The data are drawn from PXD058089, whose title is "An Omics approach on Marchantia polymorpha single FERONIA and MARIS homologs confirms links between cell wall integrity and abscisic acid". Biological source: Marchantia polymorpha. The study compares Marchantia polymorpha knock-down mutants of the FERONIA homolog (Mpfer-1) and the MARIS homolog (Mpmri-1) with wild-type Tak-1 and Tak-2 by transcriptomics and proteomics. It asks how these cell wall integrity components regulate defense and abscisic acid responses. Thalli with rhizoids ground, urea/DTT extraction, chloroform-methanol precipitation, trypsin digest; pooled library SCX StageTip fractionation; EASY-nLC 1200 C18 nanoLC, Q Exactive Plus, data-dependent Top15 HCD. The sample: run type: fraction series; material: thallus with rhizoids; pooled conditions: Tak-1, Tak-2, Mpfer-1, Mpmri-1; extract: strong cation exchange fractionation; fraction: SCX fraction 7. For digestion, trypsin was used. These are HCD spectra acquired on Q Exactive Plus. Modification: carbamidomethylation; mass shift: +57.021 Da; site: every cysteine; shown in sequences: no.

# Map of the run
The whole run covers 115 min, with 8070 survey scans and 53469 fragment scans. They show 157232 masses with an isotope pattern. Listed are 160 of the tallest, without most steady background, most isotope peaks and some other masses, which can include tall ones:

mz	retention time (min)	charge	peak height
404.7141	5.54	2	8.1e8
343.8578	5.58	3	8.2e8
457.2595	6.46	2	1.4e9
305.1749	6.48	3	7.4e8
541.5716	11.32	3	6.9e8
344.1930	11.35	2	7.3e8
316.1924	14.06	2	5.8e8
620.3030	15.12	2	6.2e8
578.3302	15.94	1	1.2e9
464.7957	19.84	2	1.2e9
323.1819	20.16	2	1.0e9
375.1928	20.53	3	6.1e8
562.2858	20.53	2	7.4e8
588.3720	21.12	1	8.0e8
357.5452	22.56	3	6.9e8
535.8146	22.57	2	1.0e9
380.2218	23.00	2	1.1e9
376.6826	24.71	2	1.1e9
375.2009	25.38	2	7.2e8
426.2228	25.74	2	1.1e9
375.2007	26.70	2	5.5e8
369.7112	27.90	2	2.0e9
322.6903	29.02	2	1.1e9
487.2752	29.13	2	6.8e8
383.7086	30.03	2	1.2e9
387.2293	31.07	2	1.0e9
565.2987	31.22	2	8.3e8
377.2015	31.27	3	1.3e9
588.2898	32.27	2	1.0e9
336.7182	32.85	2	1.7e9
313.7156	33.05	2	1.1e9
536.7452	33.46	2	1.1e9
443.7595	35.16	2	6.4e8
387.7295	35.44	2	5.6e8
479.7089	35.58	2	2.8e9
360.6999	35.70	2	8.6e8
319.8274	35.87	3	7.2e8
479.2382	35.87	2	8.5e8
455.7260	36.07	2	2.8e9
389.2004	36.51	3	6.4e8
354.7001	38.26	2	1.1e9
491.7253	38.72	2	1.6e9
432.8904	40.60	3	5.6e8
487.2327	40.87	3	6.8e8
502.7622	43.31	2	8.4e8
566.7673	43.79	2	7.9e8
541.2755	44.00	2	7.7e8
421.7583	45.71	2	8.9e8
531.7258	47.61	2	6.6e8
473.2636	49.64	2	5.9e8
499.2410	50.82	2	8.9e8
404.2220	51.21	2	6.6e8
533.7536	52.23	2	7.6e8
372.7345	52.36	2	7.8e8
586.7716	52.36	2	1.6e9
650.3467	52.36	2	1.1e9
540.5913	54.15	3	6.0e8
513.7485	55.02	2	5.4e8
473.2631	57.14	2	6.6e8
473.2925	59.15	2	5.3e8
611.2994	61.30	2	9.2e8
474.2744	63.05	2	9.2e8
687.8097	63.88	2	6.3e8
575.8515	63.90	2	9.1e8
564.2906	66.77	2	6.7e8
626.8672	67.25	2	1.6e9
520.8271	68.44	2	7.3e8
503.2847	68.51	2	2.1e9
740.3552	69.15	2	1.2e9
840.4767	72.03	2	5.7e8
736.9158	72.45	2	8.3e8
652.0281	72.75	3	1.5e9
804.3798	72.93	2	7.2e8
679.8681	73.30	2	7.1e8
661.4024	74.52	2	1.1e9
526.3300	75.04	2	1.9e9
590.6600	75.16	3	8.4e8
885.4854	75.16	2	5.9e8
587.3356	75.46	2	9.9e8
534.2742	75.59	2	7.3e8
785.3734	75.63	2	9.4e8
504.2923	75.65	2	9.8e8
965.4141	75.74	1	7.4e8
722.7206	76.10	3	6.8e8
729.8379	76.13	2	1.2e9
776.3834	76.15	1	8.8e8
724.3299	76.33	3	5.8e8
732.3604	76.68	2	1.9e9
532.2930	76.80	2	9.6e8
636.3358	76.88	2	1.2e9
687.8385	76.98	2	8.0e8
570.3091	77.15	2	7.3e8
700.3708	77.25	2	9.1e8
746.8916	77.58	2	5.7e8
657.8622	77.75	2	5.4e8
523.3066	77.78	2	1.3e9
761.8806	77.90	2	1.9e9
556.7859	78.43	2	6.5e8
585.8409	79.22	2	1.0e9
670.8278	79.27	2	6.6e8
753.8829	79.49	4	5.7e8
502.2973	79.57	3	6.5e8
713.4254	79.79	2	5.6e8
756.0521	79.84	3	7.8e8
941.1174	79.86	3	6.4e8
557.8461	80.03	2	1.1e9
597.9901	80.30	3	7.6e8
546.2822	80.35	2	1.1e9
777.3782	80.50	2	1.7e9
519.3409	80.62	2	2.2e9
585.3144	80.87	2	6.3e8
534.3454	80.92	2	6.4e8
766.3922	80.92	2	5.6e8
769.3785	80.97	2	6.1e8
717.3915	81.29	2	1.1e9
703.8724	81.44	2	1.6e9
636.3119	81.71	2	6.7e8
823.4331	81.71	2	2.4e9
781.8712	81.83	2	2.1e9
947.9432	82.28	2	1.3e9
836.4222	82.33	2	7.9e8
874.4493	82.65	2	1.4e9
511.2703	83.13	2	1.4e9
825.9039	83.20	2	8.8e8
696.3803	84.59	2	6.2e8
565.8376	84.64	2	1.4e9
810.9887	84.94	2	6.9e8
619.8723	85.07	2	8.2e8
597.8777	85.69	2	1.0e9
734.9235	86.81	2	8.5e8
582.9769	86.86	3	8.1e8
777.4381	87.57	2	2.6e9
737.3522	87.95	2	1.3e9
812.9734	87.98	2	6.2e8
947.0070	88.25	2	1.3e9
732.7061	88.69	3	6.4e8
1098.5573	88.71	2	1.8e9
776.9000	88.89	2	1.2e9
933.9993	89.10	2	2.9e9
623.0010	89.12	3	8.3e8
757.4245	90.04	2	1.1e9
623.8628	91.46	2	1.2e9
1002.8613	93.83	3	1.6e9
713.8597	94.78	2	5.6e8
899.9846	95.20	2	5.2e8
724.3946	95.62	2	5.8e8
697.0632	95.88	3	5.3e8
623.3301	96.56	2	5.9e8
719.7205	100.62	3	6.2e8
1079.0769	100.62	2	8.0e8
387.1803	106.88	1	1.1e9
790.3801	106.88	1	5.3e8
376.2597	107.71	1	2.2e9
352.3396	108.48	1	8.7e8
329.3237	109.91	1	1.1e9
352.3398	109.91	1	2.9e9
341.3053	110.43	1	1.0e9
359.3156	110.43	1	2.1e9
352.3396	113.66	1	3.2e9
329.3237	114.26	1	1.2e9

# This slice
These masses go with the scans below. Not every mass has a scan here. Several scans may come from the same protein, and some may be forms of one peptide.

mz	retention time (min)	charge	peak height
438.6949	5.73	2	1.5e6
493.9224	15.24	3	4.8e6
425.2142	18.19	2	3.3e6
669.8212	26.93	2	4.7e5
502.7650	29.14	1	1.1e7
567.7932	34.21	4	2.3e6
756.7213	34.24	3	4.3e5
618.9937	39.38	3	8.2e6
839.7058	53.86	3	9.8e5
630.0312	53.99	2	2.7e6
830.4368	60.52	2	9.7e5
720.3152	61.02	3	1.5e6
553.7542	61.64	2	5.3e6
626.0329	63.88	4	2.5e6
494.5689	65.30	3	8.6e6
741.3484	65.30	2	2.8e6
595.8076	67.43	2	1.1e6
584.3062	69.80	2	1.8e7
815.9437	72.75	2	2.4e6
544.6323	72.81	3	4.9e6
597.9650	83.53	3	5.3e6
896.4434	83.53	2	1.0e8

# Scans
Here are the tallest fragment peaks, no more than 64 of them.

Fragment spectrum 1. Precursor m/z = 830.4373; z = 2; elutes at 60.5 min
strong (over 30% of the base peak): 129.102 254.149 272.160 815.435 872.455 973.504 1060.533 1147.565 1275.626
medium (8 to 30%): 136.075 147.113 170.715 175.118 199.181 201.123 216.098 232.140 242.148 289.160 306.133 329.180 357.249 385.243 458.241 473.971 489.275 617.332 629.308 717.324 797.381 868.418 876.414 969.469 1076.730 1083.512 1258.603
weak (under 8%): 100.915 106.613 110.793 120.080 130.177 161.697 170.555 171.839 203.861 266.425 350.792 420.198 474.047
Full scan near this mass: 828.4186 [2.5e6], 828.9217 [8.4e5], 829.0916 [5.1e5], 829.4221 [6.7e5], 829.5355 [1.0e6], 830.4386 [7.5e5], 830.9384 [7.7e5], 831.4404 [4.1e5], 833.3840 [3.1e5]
Top hit: ASLIQSSTGPTGASLGGR
Probability: 99%
From: Uncharacterized protein (Mp_7g09100, A0AAF6BXN2)
Identified fragments:
175.12	y1
201.12	int. SL
216.10	int. QS
232.14	y2
242.15	int. IQ
254.15	b3-H2O
272.16	b3
289.16	y3
329.18	int. IQS
357.25	a4
385.24	b4
489.28	y5
617.33	y7
629.31	y14-H2O^2
815.44	y9
872.46	y10
973.50	y11
1060.53	y12
1147.57	y13
1275.63	y14

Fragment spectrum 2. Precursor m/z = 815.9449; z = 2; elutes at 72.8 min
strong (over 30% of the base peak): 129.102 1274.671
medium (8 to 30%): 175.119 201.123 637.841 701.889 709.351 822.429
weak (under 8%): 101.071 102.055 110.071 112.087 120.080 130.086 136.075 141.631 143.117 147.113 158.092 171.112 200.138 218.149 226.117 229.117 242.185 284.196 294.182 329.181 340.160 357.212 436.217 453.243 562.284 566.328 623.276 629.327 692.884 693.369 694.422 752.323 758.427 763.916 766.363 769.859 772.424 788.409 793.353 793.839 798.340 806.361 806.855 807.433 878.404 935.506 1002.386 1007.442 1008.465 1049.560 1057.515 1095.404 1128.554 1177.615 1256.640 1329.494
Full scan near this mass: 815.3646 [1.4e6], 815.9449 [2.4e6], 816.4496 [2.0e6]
Top hit: DIKPQNIIFSQEAK
Probability: 99%
From: non-specific serine/threonine protein kinase (AXG93_3873s1330, A0A176VKU9)
Identified fragments:
101.07	immonium Q
102.06	immonium E
120.08	immonium F
129.10	y1-H2O
130.09	y1-NH3
147.11	y1
200.14	y2-H2O
201.12	a2
218.15	y2
226.12	int. PQ
229.12	b2
242.19	int. IK
329.18	y3-H2O
340.16	int. PQN
357.21	b3
453.24	int. PQNI
562.28	y5
566.33	int. PQNII
629.33	y11-NH3^2
637.84	y11^2
692.88	y12-H2O^2
693.37	y12-NH3^2
701.89	y12^2
709.35	y6
758.43	y13^2
807.43	p-NH3^2
822.43	y7
935.51	y8
1049.56	y9
1177.62	y10
1256.64	y11-H2O
1274.67	y11

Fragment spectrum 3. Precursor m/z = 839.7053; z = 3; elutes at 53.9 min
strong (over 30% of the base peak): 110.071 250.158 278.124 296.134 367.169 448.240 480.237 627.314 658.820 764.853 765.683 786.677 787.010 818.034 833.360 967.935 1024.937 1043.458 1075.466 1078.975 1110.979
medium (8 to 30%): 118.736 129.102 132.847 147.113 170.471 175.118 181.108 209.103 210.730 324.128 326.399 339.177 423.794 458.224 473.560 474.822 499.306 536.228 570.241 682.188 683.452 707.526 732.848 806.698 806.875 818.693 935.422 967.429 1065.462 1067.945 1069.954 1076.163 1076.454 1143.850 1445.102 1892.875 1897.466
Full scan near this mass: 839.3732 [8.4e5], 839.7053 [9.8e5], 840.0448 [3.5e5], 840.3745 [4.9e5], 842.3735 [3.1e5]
Top hit: ASHATDEEFPDEIDTPM(+15.99)DRPAR as its M+1 isotope
Probability: 85%
From: Bms1-type G domain-containing protein (AXG93_1502s1430, A0A176WEM2)
Identified fragments:
110.07	immonium H
175.12	y1
181.11	int. HA-CO
209.10	int. HA
250.16	y4^2
278.12	b3-H2O
296.13	b3
339.18	a4
367.17	b4
448.24	y8-CH4SO^2
480.24	y8^2
499.31	y4
570.24	int. PDEID
658.82	y11^2
764.85	y13^2
786.68	y20^3
787.01	y20^3 13C
818.03	p-CH4SO^3
833.36	p-H2O^3
967.43	y16^2
967.94	y16^2 13C
1024.94	y17^2
1075.47	y18^2
1110.98	y19^2

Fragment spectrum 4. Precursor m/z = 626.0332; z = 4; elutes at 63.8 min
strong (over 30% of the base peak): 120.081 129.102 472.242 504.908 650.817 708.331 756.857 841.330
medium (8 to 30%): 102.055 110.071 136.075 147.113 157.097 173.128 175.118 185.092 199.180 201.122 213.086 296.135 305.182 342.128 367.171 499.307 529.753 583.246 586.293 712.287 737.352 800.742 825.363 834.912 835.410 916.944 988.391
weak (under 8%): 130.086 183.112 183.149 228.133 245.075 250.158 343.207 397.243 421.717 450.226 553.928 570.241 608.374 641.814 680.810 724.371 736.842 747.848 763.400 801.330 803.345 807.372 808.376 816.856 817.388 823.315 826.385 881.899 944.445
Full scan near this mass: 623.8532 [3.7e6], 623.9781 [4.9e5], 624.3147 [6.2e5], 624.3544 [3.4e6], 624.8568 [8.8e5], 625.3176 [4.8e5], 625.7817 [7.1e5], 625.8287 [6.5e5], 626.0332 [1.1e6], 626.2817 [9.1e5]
Top hit: ASHATDEEFPDEIDTPMDRPAR as its M+1 isotope
Probability: 99%
From: Bms1-type G domain-containing protein (AXG93_1502s1430, A0A176WEM2)
Identified fragments:
102.06	immonium E
110.07	immonium H
120.08	immonium F
175.12	y1
185.09	int. PD-CO
213.09	int. PD
245.08	int. DE
250.16	y4^2
296.14	b3
342.13	int. PDE
343.21	y3
367.17	b4
421.72	y7^2
472.24	y8^2
499.31	y4
504.91	y13^3
529.75	y9^2
553.93	y14^3
570.24	int. PDEID
583.25	b6
586.29	y10^2
641.81	y11-H2O^2
650.82	y11^2
708.33	y12^2
712.29	b7
747.85	y13-H2O^2
756.86	y13^2
823.32	b8-H2O
841.33	b8
988.39	b9

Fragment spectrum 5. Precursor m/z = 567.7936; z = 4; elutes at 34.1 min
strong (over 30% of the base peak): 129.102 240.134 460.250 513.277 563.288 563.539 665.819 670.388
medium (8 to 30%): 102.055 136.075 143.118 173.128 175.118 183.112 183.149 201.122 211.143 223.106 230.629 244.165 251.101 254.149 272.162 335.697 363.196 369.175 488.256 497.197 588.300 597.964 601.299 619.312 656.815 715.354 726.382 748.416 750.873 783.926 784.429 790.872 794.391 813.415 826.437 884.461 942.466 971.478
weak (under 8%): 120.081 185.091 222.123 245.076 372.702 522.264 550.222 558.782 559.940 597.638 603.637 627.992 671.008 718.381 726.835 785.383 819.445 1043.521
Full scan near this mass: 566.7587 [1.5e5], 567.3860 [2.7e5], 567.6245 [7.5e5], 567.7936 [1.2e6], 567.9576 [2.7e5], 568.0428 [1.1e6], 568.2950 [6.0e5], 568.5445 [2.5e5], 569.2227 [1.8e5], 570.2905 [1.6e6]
Top hit: EKEDEAASVRPEEKPLPSTR
Probability: 90%
From: Protein farnesyltransferase subunit beta (Mp_7g16450, A0AAF6C0D3)
Identified fragments:
102.06	a1
175.12	y1
185.09	b3-H2O^2
230.63	y4^2
240.13	b2-H2O
335.70	y6^2
363.20	y3
369.18	b3-H2O
460.25	y4
563.29	p-H2O^4
563.54	p-NH3^4
603.64	b16^3
627.99	y17^3
670.39	y6
671.01	y18^3
726.84	b13-H2O^2
748.42	y13^2
783.93	y14^2
784.43	y14^2 13C
790.87	b14-H2O^2
819.45	y15^2
Probably co-isolated: ISAVEGTTSHVNASATR [z=3] - b2 201.12, b3 272.16, y6 619.31, y7 718.38, y10 1043.52

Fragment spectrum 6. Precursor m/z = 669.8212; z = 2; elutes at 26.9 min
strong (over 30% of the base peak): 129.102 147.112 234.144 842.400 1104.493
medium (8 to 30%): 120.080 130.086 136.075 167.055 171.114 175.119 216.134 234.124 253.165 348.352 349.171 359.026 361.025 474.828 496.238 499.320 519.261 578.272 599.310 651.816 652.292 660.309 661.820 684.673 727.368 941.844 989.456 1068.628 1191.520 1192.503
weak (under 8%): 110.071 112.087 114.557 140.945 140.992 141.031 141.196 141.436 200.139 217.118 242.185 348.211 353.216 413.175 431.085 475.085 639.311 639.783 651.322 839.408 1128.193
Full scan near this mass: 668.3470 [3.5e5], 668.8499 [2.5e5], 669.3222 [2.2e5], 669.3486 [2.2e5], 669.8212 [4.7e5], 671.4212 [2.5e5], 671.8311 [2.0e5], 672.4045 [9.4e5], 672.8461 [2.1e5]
Top hit: LREAEQDFDSK as its M+1 isotope
Probability: 99%
From: Uncharacterized protein (Mp_7g09100, A0AAF6BXN2)
Identified fragments:
112.09	immonium R-NH3
120.08	immonium F
129.10	y1-H2O
130.09	y1-NH3
147.11	y1
216.13	y2-H2O
217.12	y2-NH3
234.14	y2
253.17	b2-NH3
349.17	y3
496.24	y4
599.31	b5
660.31	p-H2O^2
727.37	b6
842.40	b7
989.46	b8
1104.49	b9
1191.52	b10

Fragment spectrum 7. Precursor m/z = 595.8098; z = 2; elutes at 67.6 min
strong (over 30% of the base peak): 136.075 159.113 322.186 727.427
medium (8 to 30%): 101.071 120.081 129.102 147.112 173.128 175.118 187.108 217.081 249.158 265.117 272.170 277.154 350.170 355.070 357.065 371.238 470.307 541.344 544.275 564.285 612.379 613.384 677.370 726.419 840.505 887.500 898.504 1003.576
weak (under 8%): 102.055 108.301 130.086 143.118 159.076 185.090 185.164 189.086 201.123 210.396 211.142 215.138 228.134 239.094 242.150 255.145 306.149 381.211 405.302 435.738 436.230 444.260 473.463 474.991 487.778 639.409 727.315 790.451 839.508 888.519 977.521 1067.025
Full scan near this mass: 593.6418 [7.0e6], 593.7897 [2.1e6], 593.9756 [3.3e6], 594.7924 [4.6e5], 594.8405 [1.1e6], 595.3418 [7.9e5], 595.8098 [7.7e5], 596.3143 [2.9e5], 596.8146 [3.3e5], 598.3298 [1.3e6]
Top hit: TDSPLIQFNR
Probability: 99%
From: non-specific serine/threonine protein kinase (AXG93_3873s1330, A0A176VKU9)
Identified fragments:
101.07	immonium Q
120.08	immonium F
175.12	y1
189.09	a2
217.08	b2
435.74	y7-NH3^2
436.23	y3
444.26	y7^2
487.78	y8^2
564.29	y4
677.37	y5
790.45	y6
887.50	y7

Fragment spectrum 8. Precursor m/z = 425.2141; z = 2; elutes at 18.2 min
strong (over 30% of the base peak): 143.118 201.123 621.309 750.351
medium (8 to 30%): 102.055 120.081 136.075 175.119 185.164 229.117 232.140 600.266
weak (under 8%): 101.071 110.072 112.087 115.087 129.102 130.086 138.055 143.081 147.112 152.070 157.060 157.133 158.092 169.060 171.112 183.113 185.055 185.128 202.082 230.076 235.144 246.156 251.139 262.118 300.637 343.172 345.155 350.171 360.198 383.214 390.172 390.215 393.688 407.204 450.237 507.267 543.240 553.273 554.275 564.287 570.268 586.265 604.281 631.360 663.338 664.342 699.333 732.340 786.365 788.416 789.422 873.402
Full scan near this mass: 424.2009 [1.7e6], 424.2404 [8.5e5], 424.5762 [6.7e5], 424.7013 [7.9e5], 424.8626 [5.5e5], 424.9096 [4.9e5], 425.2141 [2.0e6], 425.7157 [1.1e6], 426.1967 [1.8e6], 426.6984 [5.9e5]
Top hit: VEGGFQGR
Probability: 99%
From: Protein farnesyltransferase subunit beta (Mp_7g16450, A0AAF6C0D3)
Identified fragments:
101.07	immonium Q
102.06	immonium E
112.09	immonium R-NH3
120.08	immonium F
158.09	y1-NH3
175.12	y1
201.12	a2
229.12	b2
232.14	y2
262.12	int. GGF
343.17	y3-NH3
360.20	y3
507.27	y4
564.29	y5
604.28	y6-NH3
621.31	y6
732.34	y7-H2O
750.35	y7

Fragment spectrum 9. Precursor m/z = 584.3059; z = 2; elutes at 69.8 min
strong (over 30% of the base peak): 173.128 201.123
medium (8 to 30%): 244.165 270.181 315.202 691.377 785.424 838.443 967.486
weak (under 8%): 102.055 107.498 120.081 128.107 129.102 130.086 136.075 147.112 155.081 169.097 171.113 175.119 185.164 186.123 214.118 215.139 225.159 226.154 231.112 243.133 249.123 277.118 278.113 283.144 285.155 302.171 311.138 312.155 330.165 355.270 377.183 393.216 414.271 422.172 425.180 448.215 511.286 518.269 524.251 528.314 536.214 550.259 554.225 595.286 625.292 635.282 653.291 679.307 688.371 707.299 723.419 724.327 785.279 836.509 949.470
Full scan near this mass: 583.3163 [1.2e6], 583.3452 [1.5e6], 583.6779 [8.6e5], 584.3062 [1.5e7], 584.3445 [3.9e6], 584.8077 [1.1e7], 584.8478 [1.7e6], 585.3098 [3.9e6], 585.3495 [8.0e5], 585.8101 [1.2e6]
Top hit: SLEFYNVAPK
Probability: 99%
From: Expansin (Mp_1g22700, A0AAF6AT75)
Identified fragments:
102.06	immonium E
120.08	immonium F
129.10	y1-H2O
130.09	y1-NH3
136.08	immonium Y
147.11	y1
169.10	int. AP
171.11	int. VA
173.13	a2
186.12	int. NV-CO
201.12	b2
214.12	int. NV
215.14	int. LE-CO
226.15	y2-H2O
243.13	int. LE
244.17	y2
249.12	int. EF-CO
277.12	int. EF
278.11	int. YN
283.14	int. FY-CO
285.16	int. NVA
302.17	a3
311.14	int. FY
312.16	b3-H2O
315.20	y3
330.17	b3
377.18	int. YNV
414.27	y4
425.18	int. FYN
448.22	int. YNVA
511.29	y5-NH3
524.25	int. FYNV
528.31	y5
554.23	int. EFYN
691.38	y6
838.44	y7
949.47	y8-H2O
967.49	y8

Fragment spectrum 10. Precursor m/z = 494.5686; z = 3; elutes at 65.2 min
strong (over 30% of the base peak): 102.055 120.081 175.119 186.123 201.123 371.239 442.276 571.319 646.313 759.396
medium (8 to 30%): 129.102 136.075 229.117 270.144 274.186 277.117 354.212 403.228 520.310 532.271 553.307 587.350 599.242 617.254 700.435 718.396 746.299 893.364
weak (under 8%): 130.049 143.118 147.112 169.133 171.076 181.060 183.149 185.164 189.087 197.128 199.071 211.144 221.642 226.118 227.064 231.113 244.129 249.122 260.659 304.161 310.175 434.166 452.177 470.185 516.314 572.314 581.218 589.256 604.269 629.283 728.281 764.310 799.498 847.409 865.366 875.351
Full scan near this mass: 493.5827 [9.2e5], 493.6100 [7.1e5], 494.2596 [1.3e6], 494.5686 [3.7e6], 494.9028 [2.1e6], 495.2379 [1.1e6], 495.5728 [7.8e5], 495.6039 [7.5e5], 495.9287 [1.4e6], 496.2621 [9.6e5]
Top hit: EDDKFEFEAPVR
Probability: 99%
From: GOLD domain-containing protein (AXG93_3698s1070, A0A176VYY7)
Identified fragments:
102.06	a1
120.08	immonium F
169.13	int. PV-CO
175.12	y1
186.12	y3^2
197.13	int. PV
221.64	y4^2
227.06	b2-H2O
244.13	int. DK
249.12	int. FE-CO
274.19	y2
277.12	int. FE
354.21	y3-NH3
371.24	y3
442.28	y4
470.19	b4-H2O
553.31	y5-H2O
571.32	y5
617.25	b5-H2O
746.30	b6-H2O
764.31	b6
893.36	b7-H2O

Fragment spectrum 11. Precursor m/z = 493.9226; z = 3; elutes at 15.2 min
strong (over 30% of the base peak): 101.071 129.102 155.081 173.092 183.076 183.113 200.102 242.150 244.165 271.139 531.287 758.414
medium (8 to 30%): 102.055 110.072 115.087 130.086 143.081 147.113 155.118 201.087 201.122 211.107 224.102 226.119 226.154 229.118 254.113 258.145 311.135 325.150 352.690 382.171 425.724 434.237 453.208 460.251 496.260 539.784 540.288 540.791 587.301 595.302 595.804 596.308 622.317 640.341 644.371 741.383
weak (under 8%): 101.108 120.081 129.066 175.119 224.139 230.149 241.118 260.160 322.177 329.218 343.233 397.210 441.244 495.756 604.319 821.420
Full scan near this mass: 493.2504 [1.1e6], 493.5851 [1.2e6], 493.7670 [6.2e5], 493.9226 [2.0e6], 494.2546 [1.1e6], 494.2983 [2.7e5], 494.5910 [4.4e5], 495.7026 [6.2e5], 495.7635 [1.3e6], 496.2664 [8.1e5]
Top hit: unassigned

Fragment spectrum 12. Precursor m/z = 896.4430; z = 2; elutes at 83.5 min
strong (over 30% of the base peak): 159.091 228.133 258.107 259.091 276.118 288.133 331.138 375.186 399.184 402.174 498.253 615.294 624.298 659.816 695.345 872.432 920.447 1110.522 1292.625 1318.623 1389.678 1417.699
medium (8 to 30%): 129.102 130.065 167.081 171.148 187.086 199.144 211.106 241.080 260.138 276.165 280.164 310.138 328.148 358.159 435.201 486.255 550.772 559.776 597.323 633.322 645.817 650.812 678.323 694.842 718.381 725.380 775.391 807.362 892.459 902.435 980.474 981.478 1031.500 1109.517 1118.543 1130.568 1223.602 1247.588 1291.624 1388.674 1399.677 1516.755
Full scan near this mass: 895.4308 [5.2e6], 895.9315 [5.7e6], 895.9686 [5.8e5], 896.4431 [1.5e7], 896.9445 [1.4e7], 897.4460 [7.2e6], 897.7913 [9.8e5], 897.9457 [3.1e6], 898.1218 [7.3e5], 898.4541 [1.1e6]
Top hit: TWFKDELPTEAVVQE
Probability: 99%
From: Rhodanese domain-containing protein (AXG93_2817s1230, A0A176W2N4)
Identified fragments:
159.09	immonium W
171.15	int. VV-CO
199.14	int. VV
228.13	int. VQ
258.11	y2-H2O
259.09	y2-NH3
260.14	a2
276.12	y2
288.13	b2
310.14	int. PTE-H2O
328.15	int. PTE
358.16	y3-NH3
375.19	y3
399.18	int. PTEA
435.20	b3
486.26	int. KDEL
498.25	int. PTEAV
550.77	b9-H2O^2
559.78	b9^2
597.32	int. PTEAVV
615.29	b10-H2O^2
624.30	b10^2
650.81	b11-H2O^2
659.82	b11^2
678.32	b5
807.36	b6
872.43	y8
902.44	b7-H2O
920.45	b7
1118.54	b9
1247.59	b10
1318.62	b11
1399.68	b12-H2O
1417.70	b12
1516.76	b13

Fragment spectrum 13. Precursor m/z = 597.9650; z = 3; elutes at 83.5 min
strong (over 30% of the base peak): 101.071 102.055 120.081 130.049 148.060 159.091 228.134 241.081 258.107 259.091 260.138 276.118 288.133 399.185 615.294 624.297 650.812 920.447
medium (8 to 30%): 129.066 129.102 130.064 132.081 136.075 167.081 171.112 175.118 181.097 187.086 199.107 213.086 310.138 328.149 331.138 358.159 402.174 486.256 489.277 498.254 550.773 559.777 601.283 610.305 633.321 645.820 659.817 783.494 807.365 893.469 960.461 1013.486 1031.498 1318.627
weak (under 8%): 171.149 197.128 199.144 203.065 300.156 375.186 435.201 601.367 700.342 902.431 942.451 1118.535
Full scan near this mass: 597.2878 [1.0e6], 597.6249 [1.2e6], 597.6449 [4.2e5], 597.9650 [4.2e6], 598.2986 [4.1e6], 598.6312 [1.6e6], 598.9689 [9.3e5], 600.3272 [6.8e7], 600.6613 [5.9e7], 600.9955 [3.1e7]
The same neutral mass as scan 12, in a different charge state and at about the same time. Recurring here: that scan's b6, b7, b9^2, b10^2, b11, b11^2, y2 and y3.
Top hit: TWFKDELPTEAVVQE
Probability: 99%
From: Rhodanese domain-containing protein (AXG93_2817s1230, A0A176W2N4)
Identified fragments:
101.07	immonium Q
102.06	immonium E
120.08	immonium F
130.05	y1-H2O
148.06	y1
159.09	immonium W
171.11	int. AV
171.15	int. VV-CO
181.10	int. PT-H2O
199.11	int. PT
199.14	int. VV
228.13	int. VQ
258.11	y2-H2O
259.09	y2-NH3
260.14	a2
276.12	y2
288.13	b2
300.16	int. EAV
310.14	int. PTE-H2O
328.15	int. PTE
358.16	y3-NH3
375.19	y3
399.19	int. PTEA
435.20	b3
486.26	int. KDEL
498.25	int. PTEAV
550.77	b9-H2O^2
559.78	b9^2
615.29	b10-H2O^2
624.30	b10^2
650.81	b11-H2O^2
659.82	b11^2
700.34	b12-H2O^2
807.37	b6
902.43	b7-H2O
920.45	b7
1318.63	b11

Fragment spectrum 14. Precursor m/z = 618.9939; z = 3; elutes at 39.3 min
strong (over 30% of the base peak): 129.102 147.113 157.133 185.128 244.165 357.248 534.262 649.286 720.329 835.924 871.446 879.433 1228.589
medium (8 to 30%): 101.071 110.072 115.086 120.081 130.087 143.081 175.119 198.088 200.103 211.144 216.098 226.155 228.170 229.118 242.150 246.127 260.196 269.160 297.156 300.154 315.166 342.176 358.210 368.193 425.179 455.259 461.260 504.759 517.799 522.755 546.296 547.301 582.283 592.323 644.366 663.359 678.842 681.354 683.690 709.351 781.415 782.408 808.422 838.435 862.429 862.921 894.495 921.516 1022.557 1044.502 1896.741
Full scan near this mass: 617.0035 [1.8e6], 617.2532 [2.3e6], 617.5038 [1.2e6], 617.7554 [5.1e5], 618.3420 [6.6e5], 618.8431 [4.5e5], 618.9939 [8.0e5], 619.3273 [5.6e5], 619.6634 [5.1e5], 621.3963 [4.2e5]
Top hit: IAGGTVKPSPNLADGSQSR
Probability: 99%
From: Rhodanese domain-containing protein (AXG93_2817s1230, A0A176W2N4)
Identified fragments:
101.07	immonium Q
157.13	a2
175.12	y1
185.13	b2
198.09	int. SQ-H2O
216.10	int. SQ
226.16	int. KP
228.17	int. VK
242.15	b3
300.15	int. LAD
315.17	int. GGTV
522.76	y10^2
534.26	y5
649.29	y6
678.84	y13^2
681.35	b15-NH3^2
720.33	y7
835.92	y17^2
862.43	y18-H2O^2
862.92	y18-NH3^2
871.45	y18^2
1022.56	b11
1044.50	y10
1228.59	y12

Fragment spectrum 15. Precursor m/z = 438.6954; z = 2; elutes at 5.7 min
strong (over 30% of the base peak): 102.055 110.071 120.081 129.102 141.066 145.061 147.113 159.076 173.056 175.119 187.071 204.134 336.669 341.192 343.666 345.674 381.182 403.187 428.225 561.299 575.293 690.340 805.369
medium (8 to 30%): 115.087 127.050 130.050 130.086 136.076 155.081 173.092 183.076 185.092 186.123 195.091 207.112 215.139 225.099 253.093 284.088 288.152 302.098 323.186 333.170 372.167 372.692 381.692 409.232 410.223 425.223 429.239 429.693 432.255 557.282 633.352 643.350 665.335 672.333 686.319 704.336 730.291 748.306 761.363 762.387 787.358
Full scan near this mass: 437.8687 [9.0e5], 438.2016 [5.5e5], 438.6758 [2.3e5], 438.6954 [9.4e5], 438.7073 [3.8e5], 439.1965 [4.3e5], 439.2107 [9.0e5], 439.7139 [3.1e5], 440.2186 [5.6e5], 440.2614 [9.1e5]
Top hit: DGEFSHGK
Probability: 99%
From: YbaK/aminoacyl-tRNA synthetase-associated domain-containing protein (AXG93_4831s1250, A0A176WAF7)
Identified fragments:
102.06	immonium E
110.07	immonium H
120.08	immonium F
129.10	y1-H2O
130.09	y1-NH3
145.06	a2
147.11	y1
173.06	b2
186.12	y2-H2O
204.13	y2
284.09	b3-H2O
288.15	y5^2
302.10	b3
341.19	y3
343.67	y6-H2O^2
372.17	int. FSH
381.18	y7^2
428.23	y4
429.69	p-H2O^2
557.28	y5-H2O
575.29	y5
686.32	y6-H2O
704.34	y6
761.36	y7

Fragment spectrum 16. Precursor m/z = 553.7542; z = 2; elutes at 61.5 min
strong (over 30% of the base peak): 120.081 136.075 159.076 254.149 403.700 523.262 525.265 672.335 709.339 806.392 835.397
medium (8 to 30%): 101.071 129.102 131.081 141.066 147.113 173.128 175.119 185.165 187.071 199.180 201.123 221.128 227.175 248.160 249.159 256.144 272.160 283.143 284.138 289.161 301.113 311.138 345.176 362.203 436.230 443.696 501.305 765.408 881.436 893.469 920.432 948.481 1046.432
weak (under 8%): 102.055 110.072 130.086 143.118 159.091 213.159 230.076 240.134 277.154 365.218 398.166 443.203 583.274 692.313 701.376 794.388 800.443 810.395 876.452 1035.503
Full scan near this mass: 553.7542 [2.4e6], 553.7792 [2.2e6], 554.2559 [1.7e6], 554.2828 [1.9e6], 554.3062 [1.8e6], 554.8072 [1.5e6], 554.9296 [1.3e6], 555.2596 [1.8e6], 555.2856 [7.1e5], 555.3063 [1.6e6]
Top hit: ADNPWSFNR
Probability: 99%
From: GOLD domain-containing protein (AXG93_3698s1070, A0A176VYY7)
Identified fragments:
120.08	immonium F
159.08	a2
159.09	immonium W
175.12	y1
187.07	b2
289.16	y2
301.11	b3
398.17	b4
403.70	y6^2
436.23	y3
523.26	y4
692.31	y5-NH3
709.34	y5
806.39	y6
920.43	y7

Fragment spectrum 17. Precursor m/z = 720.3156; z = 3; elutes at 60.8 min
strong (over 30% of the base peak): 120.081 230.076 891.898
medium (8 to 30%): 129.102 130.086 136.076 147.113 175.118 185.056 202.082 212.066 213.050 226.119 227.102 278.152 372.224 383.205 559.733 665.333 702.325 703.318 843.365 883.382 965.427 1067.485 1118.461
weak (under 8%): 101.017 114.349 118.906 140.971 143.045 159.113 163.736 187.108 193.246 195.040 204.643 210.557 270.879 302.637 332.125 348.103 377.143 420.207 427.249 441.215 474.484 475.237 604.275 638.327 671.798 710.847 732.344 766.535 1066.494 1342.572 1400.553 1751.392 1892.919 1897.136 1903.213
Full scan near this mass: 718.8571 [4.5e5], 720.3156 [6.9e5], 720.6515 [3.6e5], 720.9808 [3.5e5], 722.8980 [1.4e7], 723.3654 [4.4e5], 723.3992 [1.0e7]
Top hit: DNFPERPGQPECQYYMK
Probability: 99%
From: C3H1-type domain-containing protein (AXG93_3217s1430, A0A176VZ11)
Identified fragments:
120.08	immonium F
129.10	y1-H2O
130.09	y1-NH3
136.08	immonium Y
147.11	y1
202.08	a2
212.07	b2-H2O
213.05	b2-NH3
226.12	int. QP
227.10	int. PE
230.08	b2
278.15	y2
377.14	b3
383.21	int. PER
441.22	y3
559.73	y8^2
604.28	y4
665.33	int. PERPGQ
732.34	y5
843.37	y13^2
883.38	y14-NH3^2
891.90	y14^2
965.43	y15^2
1118.46	y8

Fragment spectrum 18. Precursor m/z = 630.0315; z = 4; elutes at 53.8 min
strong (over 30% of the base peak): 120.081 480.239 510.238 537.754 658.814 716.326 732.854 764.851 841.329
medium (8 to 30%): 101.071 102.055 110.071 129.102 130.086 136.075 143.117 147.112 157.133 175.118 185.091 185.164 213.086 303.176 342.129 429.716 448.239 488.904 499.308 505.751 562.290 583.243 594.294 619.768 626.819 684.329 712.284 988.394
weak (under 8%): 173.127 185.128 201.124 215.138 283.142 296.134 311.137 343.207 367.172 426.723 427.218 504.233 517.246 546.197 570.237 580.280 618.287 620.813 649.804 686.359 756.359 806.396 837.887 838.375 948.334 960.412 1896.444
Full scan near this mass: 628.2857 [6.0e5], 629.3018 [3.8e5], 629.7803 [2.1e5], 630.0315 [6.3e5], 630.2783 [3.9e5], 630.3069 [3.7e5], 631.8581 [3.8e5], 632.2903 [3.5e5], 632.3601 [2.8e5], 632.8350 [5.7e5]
Top hit: ASHATDEEFPDEIDTPM(+15.99)DRPAR as its M+1 isotope
Probability: 95%
From: Bms1-type G domain-containing protein (AXG93_1502s1430, A0A176WEM2)
Identified fragments:
102.06	immonium E
110.07	immonium H
120.08	immonium F
175.12	y1
185.09	int. PD-CO
213.09	int. PD
296.13	b3
342.13	int. PDE
343.21	y3
367.17	b4
427.22	int. IDTP
429.72	y7^2
448.24	y8-CH4SO^2
480.24	y8^2
499.31	y4
505.75	y9-CH4SO^2
510.24	y13^3
537.75	y9^2
562.29	y10-CH4SO^2
570.24	int. PDEID
583.24	b6
594.29	y10^2
626.82	y11-CH4SO^2
649.80	y11-H2O^2
658.81	y11^2
684.33	y12-CH4SO^2
712.28	b7
716.33	y12^2
732.85	y13-CH4SO^2
764.85	y13^2
838.38	y14^2
841.33	b8
988.39	b9

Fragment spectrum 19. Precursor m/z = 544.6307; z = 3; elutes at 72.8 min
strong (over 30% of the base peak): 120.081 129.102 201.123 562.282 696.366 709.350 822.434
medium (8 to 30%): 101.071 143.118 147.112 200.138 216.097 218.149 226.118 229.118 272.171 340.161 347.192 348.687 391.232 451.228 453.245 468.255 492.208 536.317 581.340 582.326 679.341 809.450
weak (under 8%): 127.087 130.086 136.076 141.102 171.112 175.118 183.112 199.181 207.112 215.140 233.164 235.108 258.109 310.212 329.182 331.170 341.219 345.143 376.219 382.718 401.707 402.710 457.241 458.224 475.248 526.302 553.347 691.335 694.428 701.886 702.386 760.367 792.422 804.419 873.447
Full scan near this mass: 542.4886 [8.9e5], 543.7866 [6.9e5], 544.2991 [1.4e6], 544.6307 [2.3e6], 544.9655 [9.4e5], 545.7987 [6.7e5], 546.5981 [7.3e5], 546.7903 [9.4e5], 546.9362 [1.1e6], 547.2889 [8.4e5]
Top hit: DIKPQNIIFSQEAK as its M+1 isotope
Probability: 99%
From: non-specific serine/threonine protein kinase (AXG93_3873s1330, A0A176VKU9)
Identified fragments:
101.07	immonium Q
120.08	immonium F
129.10	y1-H2O
130.09	y1-NH3
147.11	y1
200.14	y2-H2O
201.12	a2
207.11	int. FS-CO
216.10	int. SQ
218.15	y2
226.12	int. PQ
229.12	b2
235.11	int. FS
258.11	int. QE
329.18	y3-H2O
340.16	int. PQN
341.22	int. NII
345.14	int. SQE
347.19	y3
348.69	b6^2
453.25	int. PQNI
457.24	y4-H2O
458.22	y4-NH3
468.26	int. KPQN
475.25	y4
492.21	int. FSQE
526.30	b9-H2O^2
562.28	y5
582.33	b5
679.34	b6-NH3
691.34	y6-H2O
696.37	b6
701.89	y12^2
702.39	y12^2 13C
709.35	y6
792.42	b7-NH3
804.42	y7-H2O
809.45	b7
822.43	y7

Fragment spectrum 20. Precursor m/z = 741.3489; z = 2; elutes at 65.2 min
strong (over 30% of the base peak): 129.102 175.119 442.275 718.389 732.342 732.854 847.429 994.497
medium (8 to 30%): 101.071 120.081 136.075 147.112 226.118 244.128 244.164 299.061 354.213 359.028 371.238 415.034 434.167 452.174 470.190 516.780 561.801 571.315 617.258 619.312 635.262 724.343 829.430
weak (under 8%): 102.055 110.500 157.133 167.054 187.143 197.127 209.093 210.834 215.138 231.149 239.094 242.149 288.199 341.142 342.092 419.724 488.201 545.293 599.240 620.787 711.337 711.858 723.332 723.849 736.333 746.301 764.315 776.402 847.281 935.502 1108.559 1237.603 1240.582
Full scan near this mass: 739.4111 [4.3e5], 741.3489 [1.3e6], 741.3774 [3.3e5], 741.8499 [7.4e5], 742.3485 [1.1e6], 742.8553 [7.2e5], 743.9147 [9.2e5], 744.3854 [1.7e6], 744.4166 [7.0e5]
The same neutral mass as scan 10, in a different charge state and at about the same time. Recurring here: scan 10's b6, y1, y3, y4 and y5.
Top hit: EDDKFEFEAPVR
Probability: 99%
From: GOLD domain-containing protein (AXG93_3698s1070, A0A176VYY7)
Identified fragments:
102.06	a1
120.08	immonium F
175.12	y1
197.13	int. PV
244.13	int. DK
342.09	b3-H2O
354.21	y3-NH3
371.24	y3
442.28	y4
470.19	b4-H2O
488.20	b4
561.80	y9^2
571.32	y5
617.26	b5-H2O
619.31	y10^2
635.26	b5
718.39	y6
732.34	p-H2O^2
746.30	b6-H2O
764.32	b6
829.43	y7-H2O
847.43	y7
994.50	y8
1237.60	y10

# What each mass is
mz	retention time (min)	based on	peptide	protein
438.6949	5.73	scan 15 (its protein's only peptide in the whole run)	DGEFSHGK	YbaK/aminoacyl-tRNA synthetase-associated domain-containing protein (A0A176WAF7) (rests on one peptide)
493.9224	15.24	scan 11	unknown	-
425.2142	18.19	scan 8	VEGGFQGR	Protein farnesyltransferase subunit beta (A0AAF6C0D3)
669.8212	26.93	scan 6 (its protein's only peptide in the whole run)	LREAEQDFDSK as its M+1 isotope	Uncharacterized protein (A0AAF6BXN2) (rests on one peptide)
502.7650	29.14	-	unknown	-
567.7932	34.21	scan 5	EKEDEAASVRPEEKPLPSTR	Protein farnesyltransferase subunit beta (A0AAF6C0D3)
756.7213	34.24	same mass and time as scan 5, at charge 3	EKEDEAASVRPEEKPLPSTR	Protein farnesyltransferase subunit beta (A0AAF6C0D3)
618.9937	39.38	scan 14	IAGGTVKPSPNLADGSQSR	Rhodanese domain-containing protein (A0A176W2N4)
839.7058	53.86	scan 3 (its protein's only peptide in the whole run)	ASHATDEEFPDEIDTPM(+15.99)DRPAR as its M+1 isotope	Bms1-type G domain-containing protein (A0A176WEM2) (rests on one peptide)
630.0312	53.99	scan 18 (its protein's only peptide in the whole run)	ASHATDEEFPDEIDTPM(+15.99)DRPAR as its M+1 isotope	Bms1-type G domain-containing protein (A0A176WEM2) (rests on one peptide)
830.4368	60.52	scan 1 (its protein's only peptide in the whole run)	ASLIQSSTGPTGASLGGR	Uncharacterized protein (A0AAF6BXN2) (rests on one peptide)
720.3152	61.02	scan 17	DNFPERPGQPECQYYMK	C3H1-type domain-containing protein (A0A176VZ11)
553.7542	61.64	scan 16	ADNPWSFNR	GOLD domain-containing protein (A0A176VYY7)
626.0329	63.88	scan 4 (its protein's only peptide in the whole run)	ASHATDEEFPDEIDTPMDRPAR as its M+1 isotope	Bms1-type G domain-containing protein (A0A176WEM2) (rests on one peptide)
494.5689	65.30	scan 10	EDDKFEFEAPVR	GOLD domain-containing protein (A0A176VYY7)
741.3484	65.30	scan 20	EDDKFEFEAPVR	GOLD domain-containing protein (A0A176VYY7)
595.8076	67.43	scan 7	TDSPLIQFNR	non-specific serine/threonine protein kinase (A0A176VKU9)
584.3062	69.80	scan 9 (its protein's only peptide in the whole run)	SLEFYNVAPK	Expansin (A0AAF6AT75) (rests on one peptide)
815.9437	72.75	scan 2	DIKPQNIIFSQEAK	non-specific serine/threonine protein kinase (A0A176VKU9)
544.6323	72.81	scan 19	DIKPQNIIFSQEAK as its M+1 isotope	non-specific serine/threonine protein kinase (A0A176VKU9)
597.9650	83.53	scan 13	TWFKDELPTEAVVQE	Rhodanese domain-containing protein (A0A176W2N4)
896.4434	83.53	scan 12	TWFKDELPTEAVVQE	Rhodanese domain-containing protein (A0A176W2N4)

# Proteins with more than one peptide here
- Scans 1 and 6: 2 peptides of Uncharacterized protein (Mp_7g09100, A0AAF6BXN2). These scans cover residues 144-154 and 804-821 of its 947 residues.
- Scans 2, 7 and 19: 2 peptides of non-specific serine/threonine protein kinase (AXG93_3873s1330, A0A176VKU9). These scans cover residues 305-318 and 404-413 of its 586 residues.
- Scans 5 and 8: 2 peptides of Protein farnesyltransferase subunit beta (Mp_7g16450, A0AAF6C0D3). These scans cover residues 254-261 and 326-345 of its 595 residues.
- Scans 10, 16 and 20: 2 peptides of GOLD domain-containing protein (AXG93_3698s1070, A0A176VYY7). These scans cover residues 56-64 and 86-97 of its 674 residues.
- Scans 12, 13 and 14: 2 peptides of Rhodanese domain-containing protein (AXG93_2817s1230, A0A176W2N4). These scans cover residues 191-209 and 234-248 of its 248 residues.